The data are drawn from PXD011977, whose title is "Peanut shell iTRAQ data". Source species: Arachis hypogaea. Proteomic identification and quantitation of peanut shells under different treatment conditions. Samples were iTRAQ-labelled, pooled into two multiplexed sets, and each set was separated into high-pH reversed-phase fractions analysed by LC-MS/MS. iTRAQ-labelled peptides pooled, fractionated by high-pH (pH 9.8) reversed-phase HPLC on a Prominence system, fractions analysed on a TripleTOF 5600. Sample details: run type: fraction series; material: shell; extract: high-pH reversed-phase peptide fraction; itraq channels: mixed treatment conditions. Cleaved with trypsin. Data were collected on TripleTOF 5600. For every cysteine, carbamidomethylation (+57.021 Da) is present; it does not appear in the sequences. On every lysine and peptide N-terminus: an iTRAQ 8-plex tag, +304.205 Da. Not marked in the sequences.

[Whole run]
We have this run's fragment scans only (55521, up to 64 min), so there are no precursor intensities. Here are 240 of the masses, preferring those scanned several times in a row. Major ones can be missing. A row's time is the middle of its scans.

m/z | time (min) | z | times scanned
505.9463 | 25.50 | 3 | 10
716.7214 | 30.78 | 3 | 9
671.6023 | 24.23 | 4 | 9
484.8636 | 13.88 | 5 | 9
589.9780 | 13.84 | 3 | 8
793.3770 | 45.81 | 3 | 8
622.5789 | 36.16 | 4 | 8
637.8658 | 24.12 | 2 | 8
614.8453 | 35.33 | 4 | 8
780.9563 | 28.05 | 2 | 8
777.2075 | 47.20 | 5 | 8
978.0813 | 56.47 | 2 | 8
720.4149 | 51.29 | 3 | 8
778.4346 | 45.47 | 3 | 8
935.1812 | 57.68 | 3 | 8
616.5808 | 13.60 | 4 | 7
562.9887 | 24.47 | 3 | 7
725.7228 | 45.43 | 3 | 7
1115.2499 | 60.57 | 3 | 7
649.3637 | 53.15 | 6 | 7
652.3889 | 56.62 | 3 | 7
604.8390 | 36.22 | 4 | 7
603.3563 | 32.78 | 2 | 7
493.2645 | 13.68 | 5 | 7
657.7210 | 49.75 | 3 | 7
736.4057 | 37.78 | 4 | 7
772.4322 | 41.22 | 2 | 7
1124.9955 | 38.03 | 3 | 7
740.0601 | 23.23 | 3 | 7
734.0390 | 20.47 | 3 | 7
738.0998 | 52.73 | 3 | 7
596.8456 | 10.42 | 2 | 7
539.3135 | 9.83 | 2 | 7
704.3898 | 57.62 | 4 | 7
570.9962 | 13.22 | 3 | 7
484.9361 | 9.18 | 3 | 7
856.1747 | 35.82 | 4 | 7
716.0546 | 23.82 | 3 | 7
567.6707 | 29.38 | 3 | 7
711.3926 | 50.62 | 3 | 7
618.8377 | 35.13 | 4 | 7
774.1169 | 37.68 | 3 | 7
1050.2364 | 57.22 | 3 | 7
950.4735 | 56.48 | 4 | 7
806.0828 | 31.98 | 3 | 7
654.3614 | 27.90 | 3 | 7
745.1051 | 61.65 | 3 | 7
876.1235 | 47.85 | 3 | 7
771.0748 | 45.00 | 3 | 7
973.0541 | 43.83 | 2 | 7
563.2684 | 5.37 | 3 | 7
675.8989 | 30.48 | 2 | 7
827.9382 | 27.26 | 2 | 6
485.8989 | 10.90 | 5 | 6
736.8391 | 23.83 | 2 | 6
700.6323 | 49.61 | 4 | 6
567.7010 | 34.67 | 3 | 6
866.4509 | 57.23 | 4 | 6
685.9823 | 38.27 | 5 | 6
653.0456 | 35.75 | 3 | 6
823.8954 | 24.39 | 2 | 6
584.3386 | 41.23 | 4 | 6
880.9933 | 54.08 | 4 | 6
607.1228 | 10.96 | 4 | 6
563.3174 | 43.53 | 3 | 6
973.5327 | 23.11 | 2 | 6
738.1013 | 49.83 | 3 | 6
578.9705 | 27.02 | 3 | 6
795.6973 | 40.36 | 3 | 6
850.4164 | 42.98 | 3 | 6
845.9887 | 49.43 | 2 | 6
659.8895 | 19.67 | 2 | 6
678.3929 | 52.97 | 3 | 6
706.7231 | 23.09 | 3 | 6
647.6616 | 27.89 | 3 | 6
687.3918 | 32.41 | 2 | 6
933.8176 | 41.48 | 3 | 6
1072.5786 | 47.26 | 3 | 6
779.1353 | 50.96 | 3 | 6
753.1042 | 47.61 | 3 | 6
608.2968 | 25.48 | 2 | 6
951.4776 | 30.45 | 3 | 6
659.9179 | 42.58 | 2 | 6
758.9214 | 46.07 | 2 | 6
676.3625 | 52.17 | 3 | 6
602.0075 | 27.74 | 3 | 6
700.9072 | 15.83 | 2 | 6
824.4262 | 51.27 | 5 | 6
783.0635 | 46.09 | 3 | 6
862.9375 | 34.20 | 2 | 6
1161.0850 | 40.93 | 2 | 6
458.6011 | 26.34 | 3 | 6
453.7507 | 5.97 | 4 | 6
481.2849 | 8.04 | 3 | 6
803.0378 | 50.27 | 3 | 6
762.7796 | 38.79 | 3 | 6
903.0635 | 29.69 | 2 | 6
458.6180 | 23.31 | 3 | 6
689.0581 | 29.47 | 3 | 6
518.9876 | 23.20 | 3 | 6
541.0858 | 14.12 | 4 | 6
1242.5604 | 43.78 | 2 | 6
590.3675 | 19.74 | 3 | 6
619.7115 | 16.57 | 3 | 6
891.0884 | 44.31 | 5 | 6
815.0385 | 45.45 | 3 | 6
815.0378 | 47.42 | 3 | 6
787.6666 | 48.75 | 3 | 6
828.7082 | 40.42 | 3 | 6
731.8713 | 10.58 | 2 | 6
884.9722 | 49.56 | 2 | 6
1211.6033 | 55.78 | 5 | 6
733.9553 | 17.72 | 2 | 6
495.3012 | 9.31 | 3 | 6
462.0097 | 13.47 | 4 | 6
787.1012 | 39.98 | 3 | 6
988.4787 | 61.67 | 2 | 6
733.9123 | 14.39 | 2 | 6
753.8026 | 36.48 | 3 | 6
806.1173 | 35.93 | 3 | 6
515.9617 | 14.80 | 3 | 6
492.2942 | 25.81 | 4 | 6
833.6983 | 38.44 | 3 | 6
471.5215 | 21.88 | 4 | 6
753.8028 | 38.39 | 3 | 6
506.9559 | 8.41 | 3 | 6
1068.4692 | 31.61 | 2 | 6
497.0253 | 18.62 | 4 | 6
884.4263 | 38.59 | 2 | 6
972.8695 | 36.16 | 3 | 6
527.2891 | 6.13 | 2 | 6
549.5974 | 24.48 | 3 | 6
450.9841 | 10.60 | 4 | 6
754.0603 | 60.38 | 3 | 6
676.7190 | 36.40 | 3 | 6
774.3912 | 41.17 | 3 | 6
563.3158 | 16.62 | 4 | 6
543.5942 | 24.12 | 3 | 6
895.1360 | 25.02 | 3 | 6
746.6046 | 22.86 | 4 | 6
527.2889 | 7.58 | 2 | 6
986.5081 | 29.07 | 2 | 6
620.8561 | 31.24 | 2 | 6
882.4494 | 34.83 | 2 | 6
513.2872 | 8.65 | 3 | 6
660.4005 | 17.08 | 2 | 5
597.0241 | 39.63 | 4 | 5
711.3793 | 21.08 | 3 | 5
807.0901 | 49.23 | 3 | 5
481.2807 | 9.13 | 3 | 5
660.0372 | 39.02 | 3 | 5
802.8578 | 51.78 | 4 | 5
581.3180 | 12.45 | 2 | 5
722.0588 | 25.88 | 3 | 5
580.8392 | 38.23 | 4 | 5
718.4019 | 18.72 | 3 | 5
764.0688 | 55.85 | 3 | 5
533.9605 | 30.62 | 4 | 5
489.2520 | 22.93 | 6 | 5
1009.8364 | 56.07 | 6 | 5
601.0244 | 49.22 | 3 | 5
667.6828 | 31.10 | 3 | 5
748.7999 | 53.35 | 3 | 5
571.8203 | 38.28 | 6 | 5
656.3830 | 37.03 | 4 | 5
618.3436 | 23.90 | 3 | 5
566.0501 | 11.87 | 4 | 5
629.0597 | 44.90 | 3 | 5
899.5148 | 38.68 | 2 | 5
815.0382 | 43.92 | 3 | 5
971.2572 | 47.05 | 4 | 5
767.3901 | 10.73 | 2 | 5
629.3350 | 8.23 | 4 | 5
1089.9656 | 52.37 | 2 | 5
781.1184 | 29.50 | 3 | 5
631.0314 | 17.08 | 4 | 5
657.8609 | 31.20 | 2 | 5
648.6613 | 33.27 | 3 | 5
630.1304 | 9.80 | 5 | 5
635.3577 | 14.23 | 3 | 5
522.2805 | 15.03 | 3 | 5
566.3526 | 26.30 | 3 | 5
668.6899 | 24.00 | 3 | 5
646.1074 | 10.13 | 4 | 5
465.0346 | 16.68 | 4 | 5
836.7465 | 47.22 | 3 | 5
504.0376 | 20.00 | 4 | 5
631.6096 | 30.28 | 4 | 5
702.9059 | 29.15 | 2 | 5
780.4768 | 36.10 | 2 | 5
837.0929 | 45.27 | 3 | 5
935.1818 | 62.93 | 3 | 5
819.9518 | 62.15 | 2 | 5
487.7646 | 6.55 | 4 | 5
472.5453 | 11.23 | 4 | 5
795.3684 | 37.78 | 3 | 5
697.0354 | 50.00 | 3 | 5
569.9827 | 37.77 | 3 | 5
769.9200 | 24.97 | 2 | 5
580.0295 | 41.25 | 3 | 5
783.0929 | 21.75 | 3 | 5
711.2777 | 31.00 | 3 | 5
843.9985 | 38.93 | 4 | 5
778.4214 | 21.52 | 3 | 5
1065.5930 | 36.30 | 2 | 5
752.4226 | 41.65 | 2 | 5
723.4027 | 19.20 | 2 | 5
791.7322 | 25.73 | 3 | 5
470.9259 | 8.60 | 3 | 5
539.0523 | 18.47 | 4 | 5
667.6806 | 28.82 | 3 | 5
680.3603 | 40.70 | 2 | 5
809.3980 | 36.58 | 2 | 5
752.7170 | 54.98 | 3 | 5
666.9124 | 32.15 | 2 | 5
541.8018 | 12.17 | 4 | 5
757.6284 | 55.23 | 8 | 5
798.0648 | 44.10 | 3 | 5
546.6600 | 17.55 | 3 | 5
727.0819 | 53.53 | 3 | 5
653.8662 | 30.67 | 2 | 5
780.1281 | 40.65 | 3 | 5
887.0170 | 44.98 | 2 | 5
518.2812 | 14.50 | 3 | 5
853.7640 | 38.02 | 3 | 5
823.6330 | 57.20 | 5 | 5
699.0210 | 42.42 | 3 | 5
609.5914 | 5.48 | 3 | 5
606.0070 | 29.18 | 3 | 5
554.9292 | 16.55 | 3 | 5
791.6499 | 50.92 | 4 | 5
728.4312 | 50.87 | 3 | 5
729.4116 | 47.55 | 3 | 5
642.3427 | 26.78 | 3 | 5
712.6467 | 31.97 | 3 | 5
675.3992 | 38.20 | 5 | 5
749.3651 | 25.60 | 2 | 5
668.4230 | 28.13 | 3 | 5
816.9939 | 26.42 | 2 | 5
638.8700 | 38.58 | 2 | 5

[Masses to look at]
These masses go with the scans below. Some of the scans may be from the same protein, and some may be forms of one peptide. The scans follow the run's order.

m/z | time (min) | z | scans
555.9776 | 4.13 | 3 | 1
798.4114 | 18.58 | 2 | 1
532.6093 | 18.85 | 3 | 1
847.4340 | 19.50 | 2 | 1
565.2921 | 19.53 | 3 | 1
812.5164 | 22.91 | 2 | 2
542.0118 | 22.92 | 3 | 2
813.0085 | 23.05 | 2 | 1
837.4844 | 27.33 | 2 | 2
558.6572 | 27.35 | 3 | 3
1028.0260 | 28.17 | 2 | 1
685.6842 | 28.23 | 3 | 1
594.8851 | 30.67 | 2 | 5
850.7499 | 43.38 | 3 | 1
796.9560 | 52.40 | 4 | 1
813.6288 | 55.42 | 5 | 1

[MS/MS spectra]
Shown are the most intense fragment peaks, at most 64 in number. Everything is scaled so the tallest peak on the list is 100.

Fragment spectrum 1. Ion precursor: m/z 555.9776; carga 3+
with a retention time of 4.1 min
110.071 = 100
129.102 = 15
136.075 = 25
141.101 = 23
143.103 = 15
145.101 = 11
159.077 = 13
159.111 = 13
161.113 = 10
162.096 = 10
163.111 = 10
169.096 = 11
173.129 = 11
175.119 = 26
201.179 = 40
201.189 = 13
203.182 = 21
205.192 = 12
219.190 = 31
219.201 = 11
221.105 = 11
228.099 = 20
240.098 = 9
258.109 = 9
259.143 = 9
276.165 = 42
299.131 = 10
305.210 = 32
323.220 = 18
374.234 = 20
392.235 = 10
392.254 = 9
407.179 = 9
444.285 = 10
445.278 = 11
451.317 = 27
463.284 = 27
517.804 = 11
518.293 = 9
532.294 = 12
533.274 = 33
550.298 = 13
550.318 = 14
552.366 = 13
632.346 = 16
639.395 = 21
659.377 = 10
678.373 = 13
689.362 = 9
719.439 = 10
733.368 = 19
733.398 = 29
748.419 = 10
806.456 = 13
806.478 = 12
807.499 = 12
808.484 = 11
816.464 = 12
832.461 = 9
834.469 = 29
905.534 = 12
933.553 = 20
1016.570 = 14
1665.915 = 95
Assignments:
175.119 → y1
276.165 → y2
533.274 → y4
632.346 → y5
733.398 → y6
832.461 → y7
374.234 → b5++
834.469 → b6
933.553 → b7
517.804 → b8++
259.143 → y2-NH3
659.377 → b4-NH3
816.464 → b6-H2O
1016.570 → b8-H2O
550.298 → precursor-NH3+++
Rank 1: RASGASVTVQETR (confident)
Protein: K Homology domain-containing protein (Ahy_B06g079894, A0A444YGL4)

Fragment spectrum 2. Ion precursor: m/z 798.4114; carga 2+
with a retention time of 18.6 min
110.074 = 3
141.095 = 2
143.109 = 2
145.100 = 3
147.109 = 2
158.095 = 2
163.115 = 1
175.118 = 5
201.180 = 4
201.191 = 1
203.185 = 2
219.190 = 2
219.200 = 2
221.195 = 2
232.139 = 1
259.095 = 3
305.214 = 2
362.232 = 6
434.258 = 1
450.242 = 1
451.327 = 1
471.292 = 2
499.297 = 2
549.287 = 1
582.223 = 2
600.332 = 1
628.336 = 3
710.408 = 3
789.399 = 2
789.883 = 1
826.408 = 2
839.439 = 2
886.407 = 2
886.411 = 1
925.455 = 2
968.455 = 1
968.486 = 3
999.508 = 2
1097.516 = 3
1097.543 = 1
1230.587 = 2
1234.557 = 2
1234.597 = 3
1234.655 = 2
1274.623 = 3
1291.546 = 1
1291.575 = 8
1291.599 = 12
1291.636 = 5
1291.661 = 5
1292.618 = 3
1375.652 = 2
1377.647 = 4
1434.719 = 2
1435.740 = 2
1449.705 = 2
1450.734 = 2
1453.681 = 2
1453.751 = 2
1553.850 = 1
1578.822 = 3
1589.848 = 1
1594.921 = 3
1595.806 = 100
Assignments:
175.118 → y1
450.242 → y3
710.408 → y5
839.439 → y6
968.486 → y7
1097.516 → y8
1234.597 → y9
362.232 → b1
499.297 → b2
628.336 → b3
886.411 → b5
999.508 → b6
1274.623 → b8
158.095 → y1-NH3
471.292 → a2
600.332 → a3
789.399 → precursor-H2O++
789.883 → precursor-NH3++
1595.806 → precursor
110.074 → imm. H
305.214 → intact tag
Rank 1: GHEEELFQFR (confident)
Protein: peptidylprolyl isomerase (Ahy_A04g019835, A0A445DGU8)

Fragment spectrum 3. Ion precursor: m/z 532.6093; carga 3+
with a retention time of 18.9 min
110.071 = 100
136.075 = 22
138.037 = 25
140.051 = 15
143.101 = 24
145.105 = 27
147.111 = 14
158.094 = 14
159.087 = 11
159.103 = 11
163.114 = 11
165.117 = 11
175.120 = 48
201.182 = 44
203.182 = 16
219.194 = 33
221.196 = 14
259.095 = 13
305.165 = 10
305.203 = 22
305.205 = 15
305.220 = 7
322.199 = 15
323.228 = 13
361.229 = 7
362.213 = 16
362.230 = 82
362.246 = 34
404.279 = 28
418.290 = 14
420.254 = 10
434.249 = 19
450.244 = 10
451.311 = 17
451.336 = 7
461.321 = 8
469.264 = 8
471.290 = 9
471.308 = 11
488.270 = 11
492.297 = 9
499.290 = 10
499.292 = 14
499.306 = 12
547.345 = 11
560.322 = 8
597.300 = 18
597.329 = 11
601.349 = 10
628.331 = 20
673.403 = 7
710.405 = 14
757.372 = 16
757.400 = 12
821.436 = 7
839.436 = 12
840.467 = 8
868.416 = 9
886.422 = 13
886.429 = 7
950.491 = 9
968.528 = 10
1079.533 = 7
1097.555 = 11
The same neutral mass as scan 2, at another charge and at about the same time. Recurring here: scan 2's b1, b2, b3, b5, y1, y3, y5 and y6.
Assignments:
175.120 → y1
450.244 → y3
710.405 → y5
839.436 → y6
362.230 → b1
499.292 → b2
628.331 → b3
757.372 → b4
886.422 → b5
158.094 → y1-NH3
305.165 → y2-NH3
821.436 → y6-H2O
950.491 → y7-H2O
1079.533 → y8-H2O
868.416 → b5-H2O
471.290 → a2
110.071 → imm. H
Rank 1: GHEEELFQFR (confident)
Protein: peptidylprolyl isomerase (Ahy_A04g019835, A0A445DGU8)

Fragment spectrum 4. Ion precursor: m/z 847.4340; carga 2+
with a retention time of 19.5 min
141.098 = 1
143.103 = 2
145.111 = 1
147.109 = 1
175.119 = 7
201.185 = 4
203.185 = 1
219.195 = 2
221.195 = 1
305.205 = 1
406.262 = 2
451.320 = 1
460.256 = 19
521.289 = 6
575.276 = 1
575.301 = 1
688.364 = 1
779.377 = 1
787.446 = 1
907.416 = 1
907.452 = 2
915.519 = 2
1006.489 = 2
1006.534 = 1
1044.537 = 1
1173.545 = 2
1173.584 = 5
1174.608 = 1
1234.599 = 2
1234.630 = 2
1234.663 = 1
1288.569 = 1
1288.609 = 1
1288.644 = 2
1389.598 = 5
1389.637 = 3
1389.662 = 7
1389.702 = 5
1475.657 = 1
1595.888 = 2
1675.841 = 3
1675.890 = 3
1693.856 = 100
Assignments:
175.119 → y1
460.256 → y4
575.276 → y5
688.364 → y6
787.446 → y7
1044.537 → y9
1173.584 → y10
1288.609 → y11
406.262 → b1
521.289 → b2
779.377 → b4
907.416 → b5
1006.489 → b6
1234.599 → b8
1693.856 → precursor
Rank 1: TDEEQVIDGLDR (confident)
Protein: peptidylprolyl isomerase (Ahy_A04g019835, A0A445DGU8)

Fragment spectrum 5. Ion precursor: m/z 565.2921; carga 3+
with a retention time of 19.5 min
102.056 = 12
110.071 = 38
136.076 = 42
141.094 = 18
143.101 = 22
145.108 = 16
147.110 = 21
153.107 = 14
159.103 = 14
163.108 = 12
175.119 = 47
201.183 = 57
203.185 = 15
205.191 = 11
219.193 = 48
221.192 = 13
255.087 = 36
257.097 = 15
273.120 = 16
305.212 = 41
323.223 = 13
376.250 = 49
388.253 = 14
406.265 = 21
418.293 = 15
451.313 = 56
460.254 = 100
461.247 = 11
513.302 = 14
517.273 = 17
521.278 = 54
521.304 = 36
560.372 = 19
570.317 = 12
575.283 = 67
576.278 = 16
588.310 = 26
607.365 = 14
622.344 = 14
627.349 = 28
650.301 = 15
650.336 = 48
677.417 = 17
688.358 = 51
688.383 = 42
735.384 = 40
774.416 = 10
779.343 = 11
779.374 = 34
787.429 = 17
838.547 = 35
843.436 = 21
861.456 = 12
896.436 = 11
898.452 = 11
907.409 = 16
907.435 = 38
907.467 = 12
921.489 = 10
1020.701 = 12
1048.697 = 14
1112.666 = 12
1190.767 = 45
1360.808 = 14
Same neutral mass as scan 4, at another charge and at about the same time. Shared peaks include scan 4's b2, b4, b5, y1, y4, y5, y6 and y7.
Assignments:
175.119 → y1
460.254 → y4
575.283 → y5
688.358 → y6
787.429 → y7
406.265 → b1
521.278 → b2
650.336 → b3
779.374 → b4
907.435 → b5
273.120 → y2-NH3
898.452 → y8-NH3
622.344 → a3
102.056 → imm. E
305.212 → intact tag
Rank 1: TDEEQVIDGLDR (confident)
Protein: peptidylprolyl isomerase (Ahy_A04g019835, A0A445DGU8)

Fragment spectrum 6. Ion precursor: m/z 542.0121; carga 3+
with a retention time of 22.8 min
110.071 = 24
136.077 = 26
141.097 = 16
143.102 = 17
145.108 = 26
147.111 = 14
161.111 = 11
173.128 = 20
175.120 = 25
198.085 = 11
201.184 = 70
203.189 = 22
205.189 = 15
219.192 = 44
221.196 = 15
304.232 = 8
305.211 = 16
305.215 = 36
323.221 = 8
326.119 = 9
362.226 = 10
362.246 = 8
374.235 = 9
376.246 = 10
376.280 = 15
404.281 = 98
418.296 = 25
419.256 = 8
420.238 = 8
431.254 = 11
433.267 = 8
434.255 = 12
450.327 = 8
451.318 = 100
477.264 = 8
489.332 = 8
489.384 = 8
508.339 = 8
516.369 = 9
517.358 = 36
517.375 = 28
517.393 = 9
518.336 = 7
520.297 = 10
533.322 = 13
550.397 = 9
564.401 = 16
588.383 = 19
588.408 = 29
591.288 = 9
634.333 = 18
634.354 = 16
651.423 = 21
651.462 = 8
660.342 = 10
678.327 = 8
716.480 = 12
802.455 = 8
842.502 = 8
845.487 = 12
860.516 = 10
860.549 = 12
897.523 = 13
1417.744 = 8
Assignments:
451.318 → y1
564.401 → y2
651.423 → y3
404.281 → b1
517.358 → b2
588.408 → b3
860.516 → b6
842.502 → b6-H2O
376.280 → a1
305.211 → intact tag
Rank 1: VLAQSGLSLK (confident)
Protein: phosphoribosylformylglycinamidine cyclo-ligase (Ahy_B03g063715, A0A444ZXS9)

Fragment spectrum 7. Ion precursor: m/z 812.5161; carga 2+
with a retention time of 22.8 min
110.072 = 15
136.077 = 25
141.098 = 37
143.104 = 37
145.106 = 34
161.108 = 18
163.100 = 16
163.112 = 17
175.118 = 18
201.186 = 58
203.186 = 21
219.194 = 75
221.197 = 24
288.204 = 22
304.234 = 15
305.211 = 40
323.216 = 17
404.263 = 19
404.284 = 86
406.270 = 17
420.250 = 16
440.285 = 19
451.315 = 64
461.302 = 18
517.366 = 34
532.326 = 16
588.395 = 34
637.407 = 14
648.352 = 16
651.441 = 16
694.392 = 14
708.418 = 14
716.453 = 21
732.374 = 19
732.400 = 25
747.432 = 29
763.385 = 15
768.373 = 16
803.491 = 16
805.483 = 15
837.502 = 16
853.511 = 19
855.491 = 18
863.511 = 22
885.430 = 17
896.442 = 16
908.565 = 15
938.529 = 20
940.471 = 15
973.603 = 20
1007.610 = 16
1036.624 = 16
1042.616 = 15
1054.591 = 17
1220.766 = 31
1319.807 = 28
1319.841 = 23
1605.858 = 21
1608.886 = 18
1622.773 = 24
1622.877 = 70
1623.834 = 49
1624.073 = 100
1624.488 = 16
Same neutral mass as scan 6, at another charge and at about the same time. Recurring here: scan 6's b1, b2, b3 and y1.
Assignments:
451.315 → y1
651.441 → y3
908.565 → y6
1036.624 → y7
1220.766 → y9
404.284 → b1
517.366 → b2
588.395 → b3
716.453 → b4
803.491 → b5
973.603 → b7
1042.616 → b8-H2O
305.211 → intact tag
Rank 1: VLAQSGLSLK (confident)
Protein: phosphoribosylformylglycinamidine cyclo-ligase (Ahy_B03g063715, A0A444ZXS9)

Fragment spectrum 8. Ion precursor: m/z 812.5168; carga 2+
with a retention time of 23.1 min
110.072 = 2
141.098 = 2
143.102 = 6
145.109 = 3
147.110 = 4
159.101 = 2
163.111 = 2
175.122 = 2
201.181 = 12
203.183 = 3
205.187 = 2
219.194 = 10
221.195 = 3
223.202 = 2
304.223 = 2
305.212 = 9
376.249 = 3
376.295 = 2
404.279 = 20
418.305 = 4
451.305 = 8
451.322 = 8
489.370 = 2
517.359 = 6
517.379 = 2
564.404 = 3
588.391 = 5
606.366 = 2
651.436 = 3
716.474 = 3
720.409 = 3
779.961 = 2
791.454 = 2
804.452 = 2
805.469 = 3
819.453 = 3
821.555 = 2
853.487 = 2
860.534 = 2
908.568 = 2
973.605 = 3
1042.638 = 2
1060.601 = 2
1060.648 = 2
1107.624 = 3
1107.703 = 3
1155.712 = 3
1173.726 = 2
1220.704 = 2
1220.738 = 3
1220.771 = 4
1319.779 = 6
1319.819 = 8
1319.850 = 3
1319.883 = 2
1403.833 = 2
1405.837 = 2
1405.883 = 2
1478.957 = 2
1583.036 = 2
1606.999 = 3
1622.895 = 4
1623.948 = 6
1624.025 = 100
Same precursor as scan 7 and at about the same time. Shared peaks include scan 7's b1, b2, b3, b7, y1, y3 and y6.
Assignments:
451.322 → y1
564.404 → y2
651.436 → y3
821.555 → y5
908.568 → y6
1220.738 → y9
404.279 → b1
517.359 → b2
588.391 → b3
716.474 → b4
973.605 → b7
1060.648 → b8
1173.726 → b9
1042.638 → b8-H2O
1155.712 → b9-H2O
489.370 → a2
1624.025 → precursor
305.212 → intact tag
Rank 1: VLAQSGLSLK (confident)
Protein: phosphoribosylformylglycinamidine cyclo-ligase (Ahy_B03g063715, A0A444ZXS9)

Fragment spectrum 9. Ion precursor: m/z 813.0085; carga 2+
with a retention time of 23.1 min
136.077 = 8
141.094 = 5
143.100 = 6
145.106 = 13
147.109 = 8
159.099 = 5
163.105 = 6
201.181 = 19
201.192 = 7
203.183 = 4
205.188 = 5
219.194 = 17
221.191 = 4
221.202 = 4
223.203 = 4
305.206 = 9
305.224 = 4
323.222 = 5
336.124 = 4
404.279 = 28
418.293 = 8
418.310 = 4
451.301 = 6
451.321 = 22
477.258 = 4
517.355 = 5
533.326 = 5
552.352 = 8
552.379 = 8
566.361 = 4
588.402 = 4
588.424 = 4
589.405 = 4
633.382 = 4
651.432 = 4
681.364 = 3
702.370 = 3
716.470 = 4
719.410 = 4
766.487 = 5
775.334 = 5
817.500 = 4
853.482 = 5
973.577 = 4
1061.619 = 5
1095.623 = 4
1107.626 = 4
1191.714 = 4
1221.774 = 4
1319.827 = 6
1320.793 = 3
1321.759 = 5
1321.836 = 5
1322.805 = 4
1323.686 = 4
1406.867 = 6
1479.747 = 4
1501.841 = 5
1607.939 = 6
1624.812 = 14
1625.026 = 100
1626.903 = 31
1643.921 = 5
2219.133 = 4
Assignments:
451.321 → y1
651.432 → y3
404.279 → b1
517.355 → b2
588.402 → b3
1061.619 → b8
Rank 1: VLAQ(+0.98)SGLSLK (unlikely) / VLAQSGLSLK at M+1 (unlikely)
Protein: phosphoribosylformylglycinamidine cyclo-ligase (Ahy_B03g063715, A0A444ZXS9), if the peptide is right

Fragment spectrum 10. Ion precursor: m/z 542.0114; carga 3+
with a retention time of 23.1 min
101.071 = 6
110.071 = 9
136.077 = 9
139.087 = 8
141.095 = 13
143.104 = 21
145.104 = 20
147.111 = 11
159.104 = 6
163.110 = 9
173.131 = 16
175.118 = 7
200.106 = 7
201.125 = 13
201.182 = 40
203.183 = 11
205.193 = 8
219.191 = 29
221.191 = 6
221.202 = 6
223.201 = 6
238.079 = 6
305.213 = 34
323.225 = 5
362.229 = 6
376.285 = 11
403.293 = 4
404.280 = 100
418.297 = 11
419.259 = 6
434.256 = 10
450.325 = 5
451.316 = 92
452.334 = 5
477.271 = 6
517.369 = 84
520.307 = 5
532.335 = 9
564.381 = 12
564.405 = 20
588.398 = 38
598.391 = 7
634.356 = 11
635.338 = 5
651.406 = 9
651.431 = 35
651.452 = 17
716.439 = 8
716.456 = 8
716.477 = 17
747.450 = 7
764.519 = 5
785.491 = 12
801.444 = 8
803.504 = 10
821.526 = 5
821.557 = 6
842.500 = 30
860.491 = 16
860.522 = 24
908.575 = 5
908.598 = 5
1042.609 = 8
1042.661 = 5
Same precursor as scan 6 and at about the same time. The peaks in common include scan 6's b1, b2, b3, b6, y1, y2 and y3.
Assignments:
451.316 → y1
564.405 → y2
651.431 → y3
764.519 → y4
821.526 → y5
908.575 → y6
404.280 → b1
517.369 → b2
588.398 → b3
716.456 → b4
803.504 → b5
860.522 → b6
785.491 → b5-H2O
842.500 → b6-H2O
1042.609 → b8-H2O
376.285 → a1
201.125 → internal LS
101.071 → imm. Q
305.213 → intact tag
Rank 1: VLAQSGLSLK (confident)
Protein: phosphoribosylformylglycinamidine cyclo-ligase (Ahy_B03g063715, A0A444ZXS9)

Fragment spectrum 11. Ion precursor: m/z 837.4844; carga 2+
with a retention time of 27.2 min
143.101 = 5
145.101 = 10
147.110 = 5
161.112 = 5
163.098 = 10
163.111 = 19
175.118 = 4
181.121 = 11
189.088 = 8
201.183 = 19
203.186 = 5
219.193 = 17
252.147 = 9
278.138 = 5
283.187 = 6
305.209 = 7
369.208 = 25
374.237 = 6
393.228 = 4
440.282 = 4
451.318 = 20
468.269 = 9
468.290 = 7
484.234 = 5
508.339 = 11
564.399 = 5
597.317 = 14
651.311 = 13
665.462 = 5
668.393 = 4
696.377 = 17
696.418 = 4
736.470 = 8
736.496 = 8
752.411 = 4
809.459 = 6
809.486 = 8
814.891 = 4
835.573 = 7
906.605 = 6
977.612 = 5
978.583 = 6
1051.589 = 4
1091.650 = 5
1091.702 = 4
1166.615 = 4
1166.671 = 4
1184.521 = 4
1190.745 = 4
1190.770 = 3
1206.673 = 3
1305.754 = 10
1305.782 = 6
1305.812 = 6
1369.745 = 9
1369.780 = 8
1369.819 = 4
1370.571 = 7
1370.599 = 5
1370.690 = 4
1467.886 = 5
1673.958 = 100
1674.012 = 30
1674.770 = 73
Assignments:
451.318 → y1
508.339 → y2
752.411 → y4
978.583 → y6
1206.673 → y8
468.269 → b1
597.317 → b2
696.377 → b3
809.459 → b4
1051.589 → b6
1166.615 → b7
440.282 → a1
668.393 → a3
305.209 → intact tag
Rank 1: YEVLLEDGK (confident)
Protein: peptidylprolyl isomerase (Ahy_A04g019835, A0A445DGU8)

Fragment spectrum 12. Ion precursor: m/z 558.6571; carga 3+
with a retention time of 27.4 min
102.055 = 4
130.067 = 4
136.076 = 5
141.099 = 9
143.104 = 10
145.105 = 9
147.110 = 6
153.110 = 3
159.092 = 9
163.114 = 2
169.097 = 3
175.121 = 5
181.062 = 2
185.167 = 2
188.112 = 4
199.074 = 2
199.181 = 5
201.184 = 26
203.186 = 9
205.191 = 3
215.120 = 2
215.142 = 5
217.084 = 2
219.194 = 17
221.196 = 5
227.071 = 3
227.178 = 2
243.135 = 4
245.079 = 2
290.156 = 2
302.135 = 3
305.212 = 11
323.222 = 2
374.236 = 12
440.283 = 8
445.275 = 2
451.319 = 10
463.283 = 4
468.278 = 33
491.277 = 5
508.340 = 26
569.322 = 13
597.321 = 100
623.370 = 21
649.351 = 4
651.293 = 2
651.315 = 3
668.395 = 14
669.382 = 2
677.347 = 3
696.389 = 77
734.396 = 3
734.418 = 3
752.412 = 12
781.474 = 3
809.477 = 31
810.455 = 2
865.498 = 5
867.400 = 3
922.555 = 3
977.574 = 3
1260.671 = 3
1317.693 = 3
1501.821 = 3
Same neutral mass as scan 11, at another charge and at about the same time. The peaks in common include scan 11's b1, b2, b3, b4, y1, y2 and y4.
Assignments:
451.319 → y1
508.340 → y2
623.370 → y3
752.412 → y4
865.498 → y5
468.278 → b1
597.321 → b2
696.389 → b3
809.477 → b4
922.555 → b5
734.396 → y4-H2O
440.283 → a1
569.322 → a2
668.395 → a3
781.474 → a4
199.181 → internal LL-CO
215.142 → internal LE-CO
217.084 → internal ED-CO
227.178 → internal LL
243.135 → internal LE
245.079 → internal ED
102.055 → imm. E
136.076 → imm. Y
305.212 → intact tag
Rank 1: YEVLLEDGK (confident)
Protein: peptidylprolyl isomerase (Ahy_A04g019835, A0A445DGU8)

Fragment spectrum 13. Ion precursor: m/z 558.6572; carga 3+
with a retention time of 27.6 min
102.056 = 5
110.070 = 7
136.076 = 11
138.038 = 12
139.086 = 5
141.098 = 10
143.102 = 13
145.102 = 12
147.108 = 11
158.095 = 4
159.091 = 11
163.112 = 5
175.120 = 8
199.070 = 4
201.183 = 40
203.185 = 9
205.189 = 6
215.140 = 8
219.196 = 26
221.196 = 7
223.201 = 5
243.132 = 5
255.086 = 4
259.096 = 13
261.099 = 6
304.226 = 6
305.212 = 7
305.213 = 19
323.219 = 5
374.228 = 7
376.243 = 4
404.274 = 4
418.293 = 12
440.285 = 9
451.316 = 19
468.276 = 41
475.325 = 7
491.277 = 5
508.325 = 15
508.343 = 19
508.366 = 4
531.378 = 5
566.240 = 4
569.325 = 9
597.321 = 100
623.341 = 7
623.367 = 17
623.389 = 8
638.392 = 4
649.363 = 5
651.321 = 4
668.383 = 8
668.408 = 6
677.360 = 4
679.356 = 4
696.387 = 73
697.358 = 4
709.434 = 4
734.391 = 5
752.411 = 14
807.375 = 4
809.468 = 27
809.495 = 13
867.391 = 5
Same precursor as scan 12 and at about the same time. Shared peaks include that scan's b1, b2, b3, b4, y1, y2, y3 and y4.
Assignments:
451.316 → y1
508.343 → y2
623.367 → y3
752.411 → y4
468.276 → b1
597.321 → b2
696.387 → b3
809.468 → b4
734.391 → y4-H2O
440.285 → a1
569.325 → a2
668.383 → a3
215.140 → internal LE-CO
243.132 → internal LE
102.056 → imm. E
136.076 → imm. Y
305.213 → intact tag
Rank 1: YEVLLEDGK (confident)
Protein: peptidylprolyl isomerase (Ahy_A04g019835, A0A445DGU8)

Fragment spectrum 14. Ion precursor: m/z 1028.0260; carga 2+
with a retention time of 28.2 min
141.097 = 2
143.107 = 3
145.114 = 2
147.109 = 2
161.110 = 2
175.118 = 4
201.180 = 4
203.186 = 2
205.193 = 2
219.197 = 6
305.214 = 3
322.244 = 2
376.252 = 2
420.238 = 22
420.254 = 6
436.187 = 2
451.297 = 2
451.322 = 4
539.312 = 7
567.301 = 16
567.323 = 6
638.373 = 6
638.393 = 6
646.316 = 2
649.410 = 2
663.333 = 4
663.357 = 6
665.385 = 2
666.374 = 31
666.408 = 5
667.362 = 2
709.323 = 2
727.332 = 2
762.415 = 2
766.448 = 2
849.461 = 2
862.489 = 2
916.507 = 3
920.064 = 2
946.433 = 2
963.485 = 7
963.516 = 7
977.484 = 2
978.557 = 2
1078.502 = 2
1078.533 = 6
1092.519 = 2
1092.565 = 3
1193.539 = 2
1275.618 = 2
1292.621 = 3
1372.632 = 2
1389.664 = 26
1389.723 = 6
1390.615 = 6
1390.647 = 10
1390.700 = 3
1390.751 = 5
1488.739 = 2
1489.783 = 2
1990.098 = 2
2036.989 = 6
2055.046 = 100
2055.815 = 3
Assignments:
175.118 → y1
663.357 → y5
762.415 → y6
849.461 → y7
963.485 → y8
1078.502 → y9
1193.539 → y10
1292.621 → y11
1389.664 → y12
1488.739 → y13
420.238 → b1
567.301 → b2
666.374 → b3
862.489 → b5
1092.565 → b7
436.187 → y3-NH3
646.316 → y5-NH3
1372.632 → y12-NH3
1275.618 → b9-H2O
539.312 → a2
638.373 → a3
305.214 → intact tag
Rank 1: DFVPVDDNSVPLYDR (confident)
Protein: CCHC-type domain-containing protein (Ahy_B10g105952, A0A444X9C4)

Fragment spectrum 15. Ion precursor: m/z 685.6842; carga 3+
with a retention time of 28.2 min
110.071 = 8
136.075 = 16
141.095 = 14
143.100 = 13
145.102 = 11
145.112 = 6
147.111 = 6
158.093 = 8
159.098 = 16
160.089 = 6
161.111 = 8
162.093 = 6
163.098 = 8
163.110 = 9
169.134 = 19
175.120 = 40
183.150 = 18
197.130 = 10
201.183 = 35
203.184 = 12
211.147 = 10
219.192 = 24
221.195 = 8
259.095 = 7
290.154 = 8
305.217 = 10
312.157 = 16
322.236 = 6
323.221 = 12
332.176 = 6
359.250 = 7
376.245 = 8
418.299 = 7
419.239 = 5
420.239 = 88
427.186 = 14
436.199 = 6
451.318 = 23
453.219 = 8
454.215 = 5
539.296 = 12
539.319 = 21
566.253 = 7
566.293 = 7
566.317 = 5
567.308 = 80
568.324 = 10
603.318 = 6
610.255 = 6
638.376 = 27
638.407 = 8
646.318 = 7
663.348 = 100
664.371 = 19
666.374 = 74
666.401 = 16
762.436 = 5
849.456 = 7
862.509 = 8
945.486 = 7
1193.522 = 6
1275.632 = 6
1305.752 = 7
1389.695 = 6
The same neutral mass as scan 14, at another charge and at about the same time. Recurring here: scan 14's b1, b2, b3, y1, y5, y7 and y10.
Assignments:
175.120 → y1
566.293 → y4
663.348 → y5
332.176 → y5++
849.456 → y7
1193.522 → y10
420.239 → b1
567.308 → b2
666.374 → b3
862.509 → b5
158.093 → y1-NH3
646.318 → y5-NH3
945.486 → y8-H2O
1275.632 → b9-H2O
539.319 → a2
638.376 → a3
169.134 → internal VP-CO
197.130 → internal VP
312.157 → internal PVD
136.075 → imm. Y
Rank 1: DFVPVDDNSVPLYDR (confident)
Protein: CCHC-type domain-containing protein (Ahy_B10g105952, A0A444X9C4)

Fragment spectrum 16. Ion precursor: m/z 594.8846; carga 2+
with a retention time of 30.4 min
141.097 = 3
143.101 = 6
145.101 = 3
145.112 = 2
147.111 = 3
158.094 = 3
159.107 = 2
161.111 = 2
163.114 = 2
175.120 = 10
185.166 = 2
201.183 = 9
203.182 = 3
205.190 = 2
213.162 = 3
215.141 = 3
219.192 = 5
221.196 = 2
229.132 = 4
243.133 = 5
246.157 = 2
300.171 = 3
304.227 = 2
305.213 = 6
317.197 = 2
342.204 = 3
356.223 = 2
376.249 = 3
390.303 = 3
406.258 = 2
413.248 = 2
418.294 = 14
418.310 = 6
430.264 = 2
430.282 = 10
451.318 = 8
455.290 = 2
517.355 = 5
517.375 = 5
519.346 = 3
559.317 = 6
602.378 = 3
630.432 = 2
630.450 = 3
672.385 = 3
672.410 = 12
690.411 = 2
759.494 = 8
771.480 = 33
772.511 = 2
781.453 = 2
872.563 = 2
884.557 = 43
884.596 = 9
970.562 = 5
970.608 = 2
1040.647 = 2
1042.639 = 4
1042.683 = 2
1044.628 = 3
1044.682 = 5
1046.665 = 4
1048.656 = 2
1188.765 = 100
Assignments:
175.120 → y1
246.157 → y2
317.197 → y3
430.282 → y4
559.317 → y5
672.410 → y6
771.480 → y7
418.294 → b1
517.375 → b2
630.450 → b3
759.494 → b4
872.563 → b5
158.094 → y1-NH3
229.132 → y2-NH3
300.171 → y3-NH3
413.248 → y4-NH3
390.303 → a1
1188.765 → precursor
342.204 → internal VLE
455.290 → internal VLEL
305.213 → intact tag
Rank 1: IVLELAAR (confident)
Protein: aldehyde dehydrogenase (NAD(+)) (Ahy_B01g054897, A0A445AUI1)

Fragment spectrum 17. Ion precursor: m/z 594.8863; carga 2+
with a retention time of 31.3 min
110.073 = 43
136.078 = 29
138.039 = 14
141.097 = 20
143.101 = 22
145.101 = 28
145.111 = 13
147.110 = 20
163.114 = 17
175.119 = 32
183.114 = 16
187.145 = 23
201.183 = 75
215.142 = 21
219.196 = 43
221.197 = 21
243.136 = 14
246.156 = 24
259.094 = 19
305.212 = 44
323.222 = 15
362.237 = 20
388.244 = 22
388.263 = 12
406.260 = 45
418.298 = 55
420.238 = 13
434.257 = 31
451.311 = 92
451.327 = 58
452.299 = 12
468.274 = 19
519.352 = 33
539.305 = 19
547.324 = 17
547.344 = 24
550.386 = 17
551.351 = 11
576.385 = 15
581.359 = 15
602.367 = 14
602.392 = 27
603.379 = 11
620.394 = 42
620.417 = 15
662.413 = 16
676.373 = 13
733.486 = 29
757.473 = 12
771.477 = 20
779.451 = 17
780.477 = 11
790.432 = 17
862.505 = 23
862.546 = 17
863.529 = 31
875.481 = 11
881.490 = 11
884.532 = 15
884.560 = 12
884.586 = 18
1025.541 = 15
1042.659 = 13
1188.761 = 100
The same precursor as scan 16. Recurring here: that scan's b1, y1, y2 and y7.
Assignments:
175.119 → y1
246.156 → y2
771.477 → y7
418.298 → b1
1188.761 → precursor
305.212 → intact tag
Rank 1: IVLELAAR (probable)
Protein: aldehyde dehydrogenase (NAD(+)) (Ahy_B01g054897, A0A445AUI1)

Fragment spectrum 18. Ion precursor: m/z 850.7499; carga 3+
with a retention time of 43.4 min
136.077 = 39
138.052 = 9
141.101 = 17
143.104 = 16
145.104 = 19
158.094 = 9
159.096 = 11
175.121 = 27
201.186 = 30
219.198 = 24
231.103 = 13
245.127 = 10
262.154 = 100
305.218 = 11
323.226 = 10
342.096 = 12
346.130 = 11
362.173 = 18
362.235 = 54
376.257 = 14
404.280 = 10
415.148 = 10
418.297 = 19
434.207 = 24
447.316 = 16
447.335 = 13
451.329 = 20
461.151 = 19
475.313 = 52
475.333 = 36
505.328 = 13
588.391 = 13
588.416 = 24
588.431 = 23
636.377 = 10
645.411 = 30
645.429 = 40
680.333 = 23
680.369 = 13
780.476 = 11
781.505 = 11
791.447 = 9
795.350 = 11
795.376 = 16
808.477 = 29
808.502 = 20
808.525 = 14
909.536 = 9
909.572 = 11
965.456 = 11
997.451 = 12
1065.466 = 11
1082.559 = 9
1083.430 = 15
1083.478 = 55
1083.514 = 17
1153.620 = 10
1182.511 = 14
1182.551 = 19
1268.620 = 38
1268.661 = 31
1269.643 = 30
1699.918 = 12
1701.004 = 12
Assignments:
262.154 → y2
997.451 → y9
362.235 → b1
475.313 → b2
588.391 → b3
645.429 → b4
808.477 → b5
909.536 → b6
1153.620 → b8
1268.620 → b9
245.127 → y2-NH3
447.316 → a2
461.151 → internal TEDD
136.077 → imm. Y
Rank 1: GILGYTEDDVVSTDFLGDSRS (confident)
Protein: Glyceraldehyde-3-phosphate dehydrogenase (Ahy_A10g050542, A0A445B9L1)

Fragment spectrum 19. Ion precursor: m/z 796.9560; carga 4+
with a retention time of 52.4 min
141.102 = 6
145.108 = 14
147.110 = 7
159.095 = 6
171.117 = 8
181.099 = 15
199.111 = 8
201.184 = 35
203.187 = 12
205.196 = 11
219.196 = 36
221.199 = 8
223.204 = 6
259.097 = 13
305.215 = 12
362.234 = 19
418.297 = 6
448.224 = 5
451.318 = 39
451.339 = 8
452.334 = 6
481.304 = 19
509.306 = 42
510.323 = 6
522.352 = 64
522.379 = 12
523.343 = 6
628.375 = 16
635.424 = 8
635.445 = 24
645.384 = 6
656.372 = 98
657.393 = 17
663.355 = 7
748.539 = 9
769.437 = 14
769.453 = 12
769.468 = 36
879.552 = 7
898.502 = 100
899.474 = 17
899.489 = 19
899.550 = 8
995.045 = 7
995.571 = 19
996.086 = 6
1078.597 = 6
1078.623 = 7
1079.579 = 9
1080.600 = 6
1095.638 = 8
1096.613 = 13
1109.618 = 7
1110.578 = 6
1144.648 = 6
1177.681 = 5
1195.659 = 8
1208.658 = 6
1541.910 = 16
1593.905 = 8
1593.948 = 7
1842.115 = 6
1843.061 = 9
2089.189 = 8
Assignments:
451.318 → y1
522.352 → y2
635.445 → y3
879.552 → y5
1109.618 → y7
1541.910 → y8
1843.061 → y11
995.571 → y12++
2089.189 → y13
1095.638 → y14++
1208.658 → y16++
362.234 → b1
509.306 → b2
656.372 → b3
769.453 → b4
898.502 → b5
1096.613 → b7
1195.659 → b8
1078.597 → b7-H2O
481.304 → a2
628.375 → a3
305.215 → intact tag
Rank 1: GFFIEPTVFSN(+0.98)VKDDMLIAK (possible) / GFFIEPTVFSNVKDDMLIAK at M+1 (possible)
Protein: aldehyde dehydrogenase (NAD(+)) (Ahy_B01g054897, A0A445AUI1)

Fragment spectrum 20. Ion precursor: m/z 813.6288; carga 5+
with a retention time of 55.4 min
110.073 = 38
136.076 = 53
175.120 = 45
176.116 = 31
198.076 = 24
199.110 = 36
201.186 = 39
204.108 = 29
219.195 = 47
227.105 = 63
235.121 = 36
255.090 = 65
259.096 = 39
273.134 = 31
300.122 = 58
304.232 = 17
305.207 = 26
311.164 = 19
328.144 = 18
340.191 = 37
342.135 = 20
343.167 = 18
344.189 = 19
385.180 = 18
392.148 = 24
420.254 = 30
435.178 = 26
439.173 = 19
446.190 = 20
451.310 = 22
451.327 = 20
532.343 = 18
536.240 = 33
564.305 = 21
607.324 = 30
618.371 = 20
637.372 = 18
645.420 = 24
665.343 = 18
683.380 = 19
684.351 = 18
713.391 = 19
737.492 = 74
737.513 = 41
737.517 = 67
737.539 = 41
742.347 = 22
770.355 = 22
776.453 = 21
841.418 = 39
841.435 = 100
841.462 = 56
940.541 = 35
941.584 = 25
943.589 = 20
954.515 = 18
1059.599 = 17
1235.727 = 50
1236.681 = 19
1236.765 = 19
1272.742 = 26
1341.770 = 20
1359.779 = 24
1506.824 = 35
Assignments:
175.120 → y1
607.324 → y5
841.435 → y7
954.515 → y8
737.513 → b1
1272.742 → b6
1359.779 → b7
1506.824 → b8
1341.770 → b7-H2O
300.122 → internal PSD
536.240 → internal PPPED
110.073 → imm. H
136.076 → imm. Y
Rank 1: KPPPEDSFMGAPSDYSLPELTELLPHGFLDR (probable)
Protein: Glycosyltransferase (Ahy_B07g088939, A0A444YFZ0)

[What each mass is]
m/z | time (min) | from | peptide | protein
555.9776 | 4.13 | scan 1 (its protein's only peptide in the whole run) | RASGASVTVQETR | K Homology domain-containing protein (A0A444YGL4) (rests on one peptide)
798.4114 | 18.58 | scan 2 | GHEEELFQFR | peptidylprolyl isomerase (A0A445DGU8)
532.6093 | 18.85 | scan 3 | GHEEELFQFR | peptidylprolyl isomerase (A0A445DGU8)
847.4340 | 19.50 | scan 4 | TDEEQVIDGLDR | peptidylprolyl isomerase (A0A445DGU8)
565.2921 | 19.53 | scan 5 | TDEEQVIDGLDR | peptidylprolyl isomerase (A0A445DGU8)
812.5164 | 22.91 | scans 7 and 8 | VLAQSGLSLK | phosphoribosylformylglycinamidine cyclo-ligase (A0A444ZXS9)
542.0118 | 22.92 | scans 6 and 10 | VLAQSGLSLK | phosphoribosylformylglycinamidine cyclo-ligase (A0A444ZXS9)
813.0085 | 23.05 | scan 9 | VLAQ(+0.98)SGLSLK (only a guess) | phosphoribosylformylglycinamidine cyclo-ligase (A0A444ZXS9), if the peptide is right
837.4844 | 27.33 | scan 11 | YEVLLEDGK | peptidylprolyl isomerase (A0A445DGU8)
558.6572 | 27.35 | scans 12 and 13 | YEVLLEDGK | peptidylprolyl isomerase (A0A445DGU8)
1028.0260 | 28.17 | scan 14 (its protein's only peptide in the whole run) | DFVPVDDNSVPLYDR | CCHC-type domain-containing protein (A0A444X9C4) (rests on one peptide)
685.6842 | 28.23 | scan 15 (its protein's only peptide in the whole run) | DFVPVDDNSVPLYDR | CCHC-type domain-containing protein (A0A444X9C4) (rests on one peptide)
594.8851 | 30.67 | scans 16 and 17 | IVLELAAR | aldehyde dehydrogenase (NAD(+)) (A0A445AUI1)
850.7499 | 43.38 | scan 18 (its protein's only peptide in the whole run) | GILGYTEDDVVSTDFLGDSRS | Glyceraldehyde-3-phosphate dehydrogenase (A0A445B9L1) (rests on one peptide)
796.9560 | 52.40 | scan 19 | GFFIEPTVFSN(+0.98)VKDDMLIAK (uncertain) | aldehyde dehydrogenase (NAD(+)) (A0A445AUI1)
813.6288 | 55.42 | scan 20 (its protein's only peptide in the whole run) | KPPPEDSFMGAPSDYSLPELTELLPHGFLDR | Glycosyltransferase (A0A444YFZ0) (rests on one peptide)

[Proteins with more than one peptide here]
- Scans 2, 3, 4, 5, 11, 12 and 13: 3 peptides of peptidylprolyl isomerase (Ahy_A04g019835, A0A445DGU8). These scans cover residues 179-187 and 310-331 of its 550 residues.
- Scans 16, 17 and 19: 2 peptides of aldehyde dehydrogenase (NAD(+)) (Ahy_B01g054897, A0A445AUI1). These scans cover residues 291-298 and 417-436 of its 540 residues.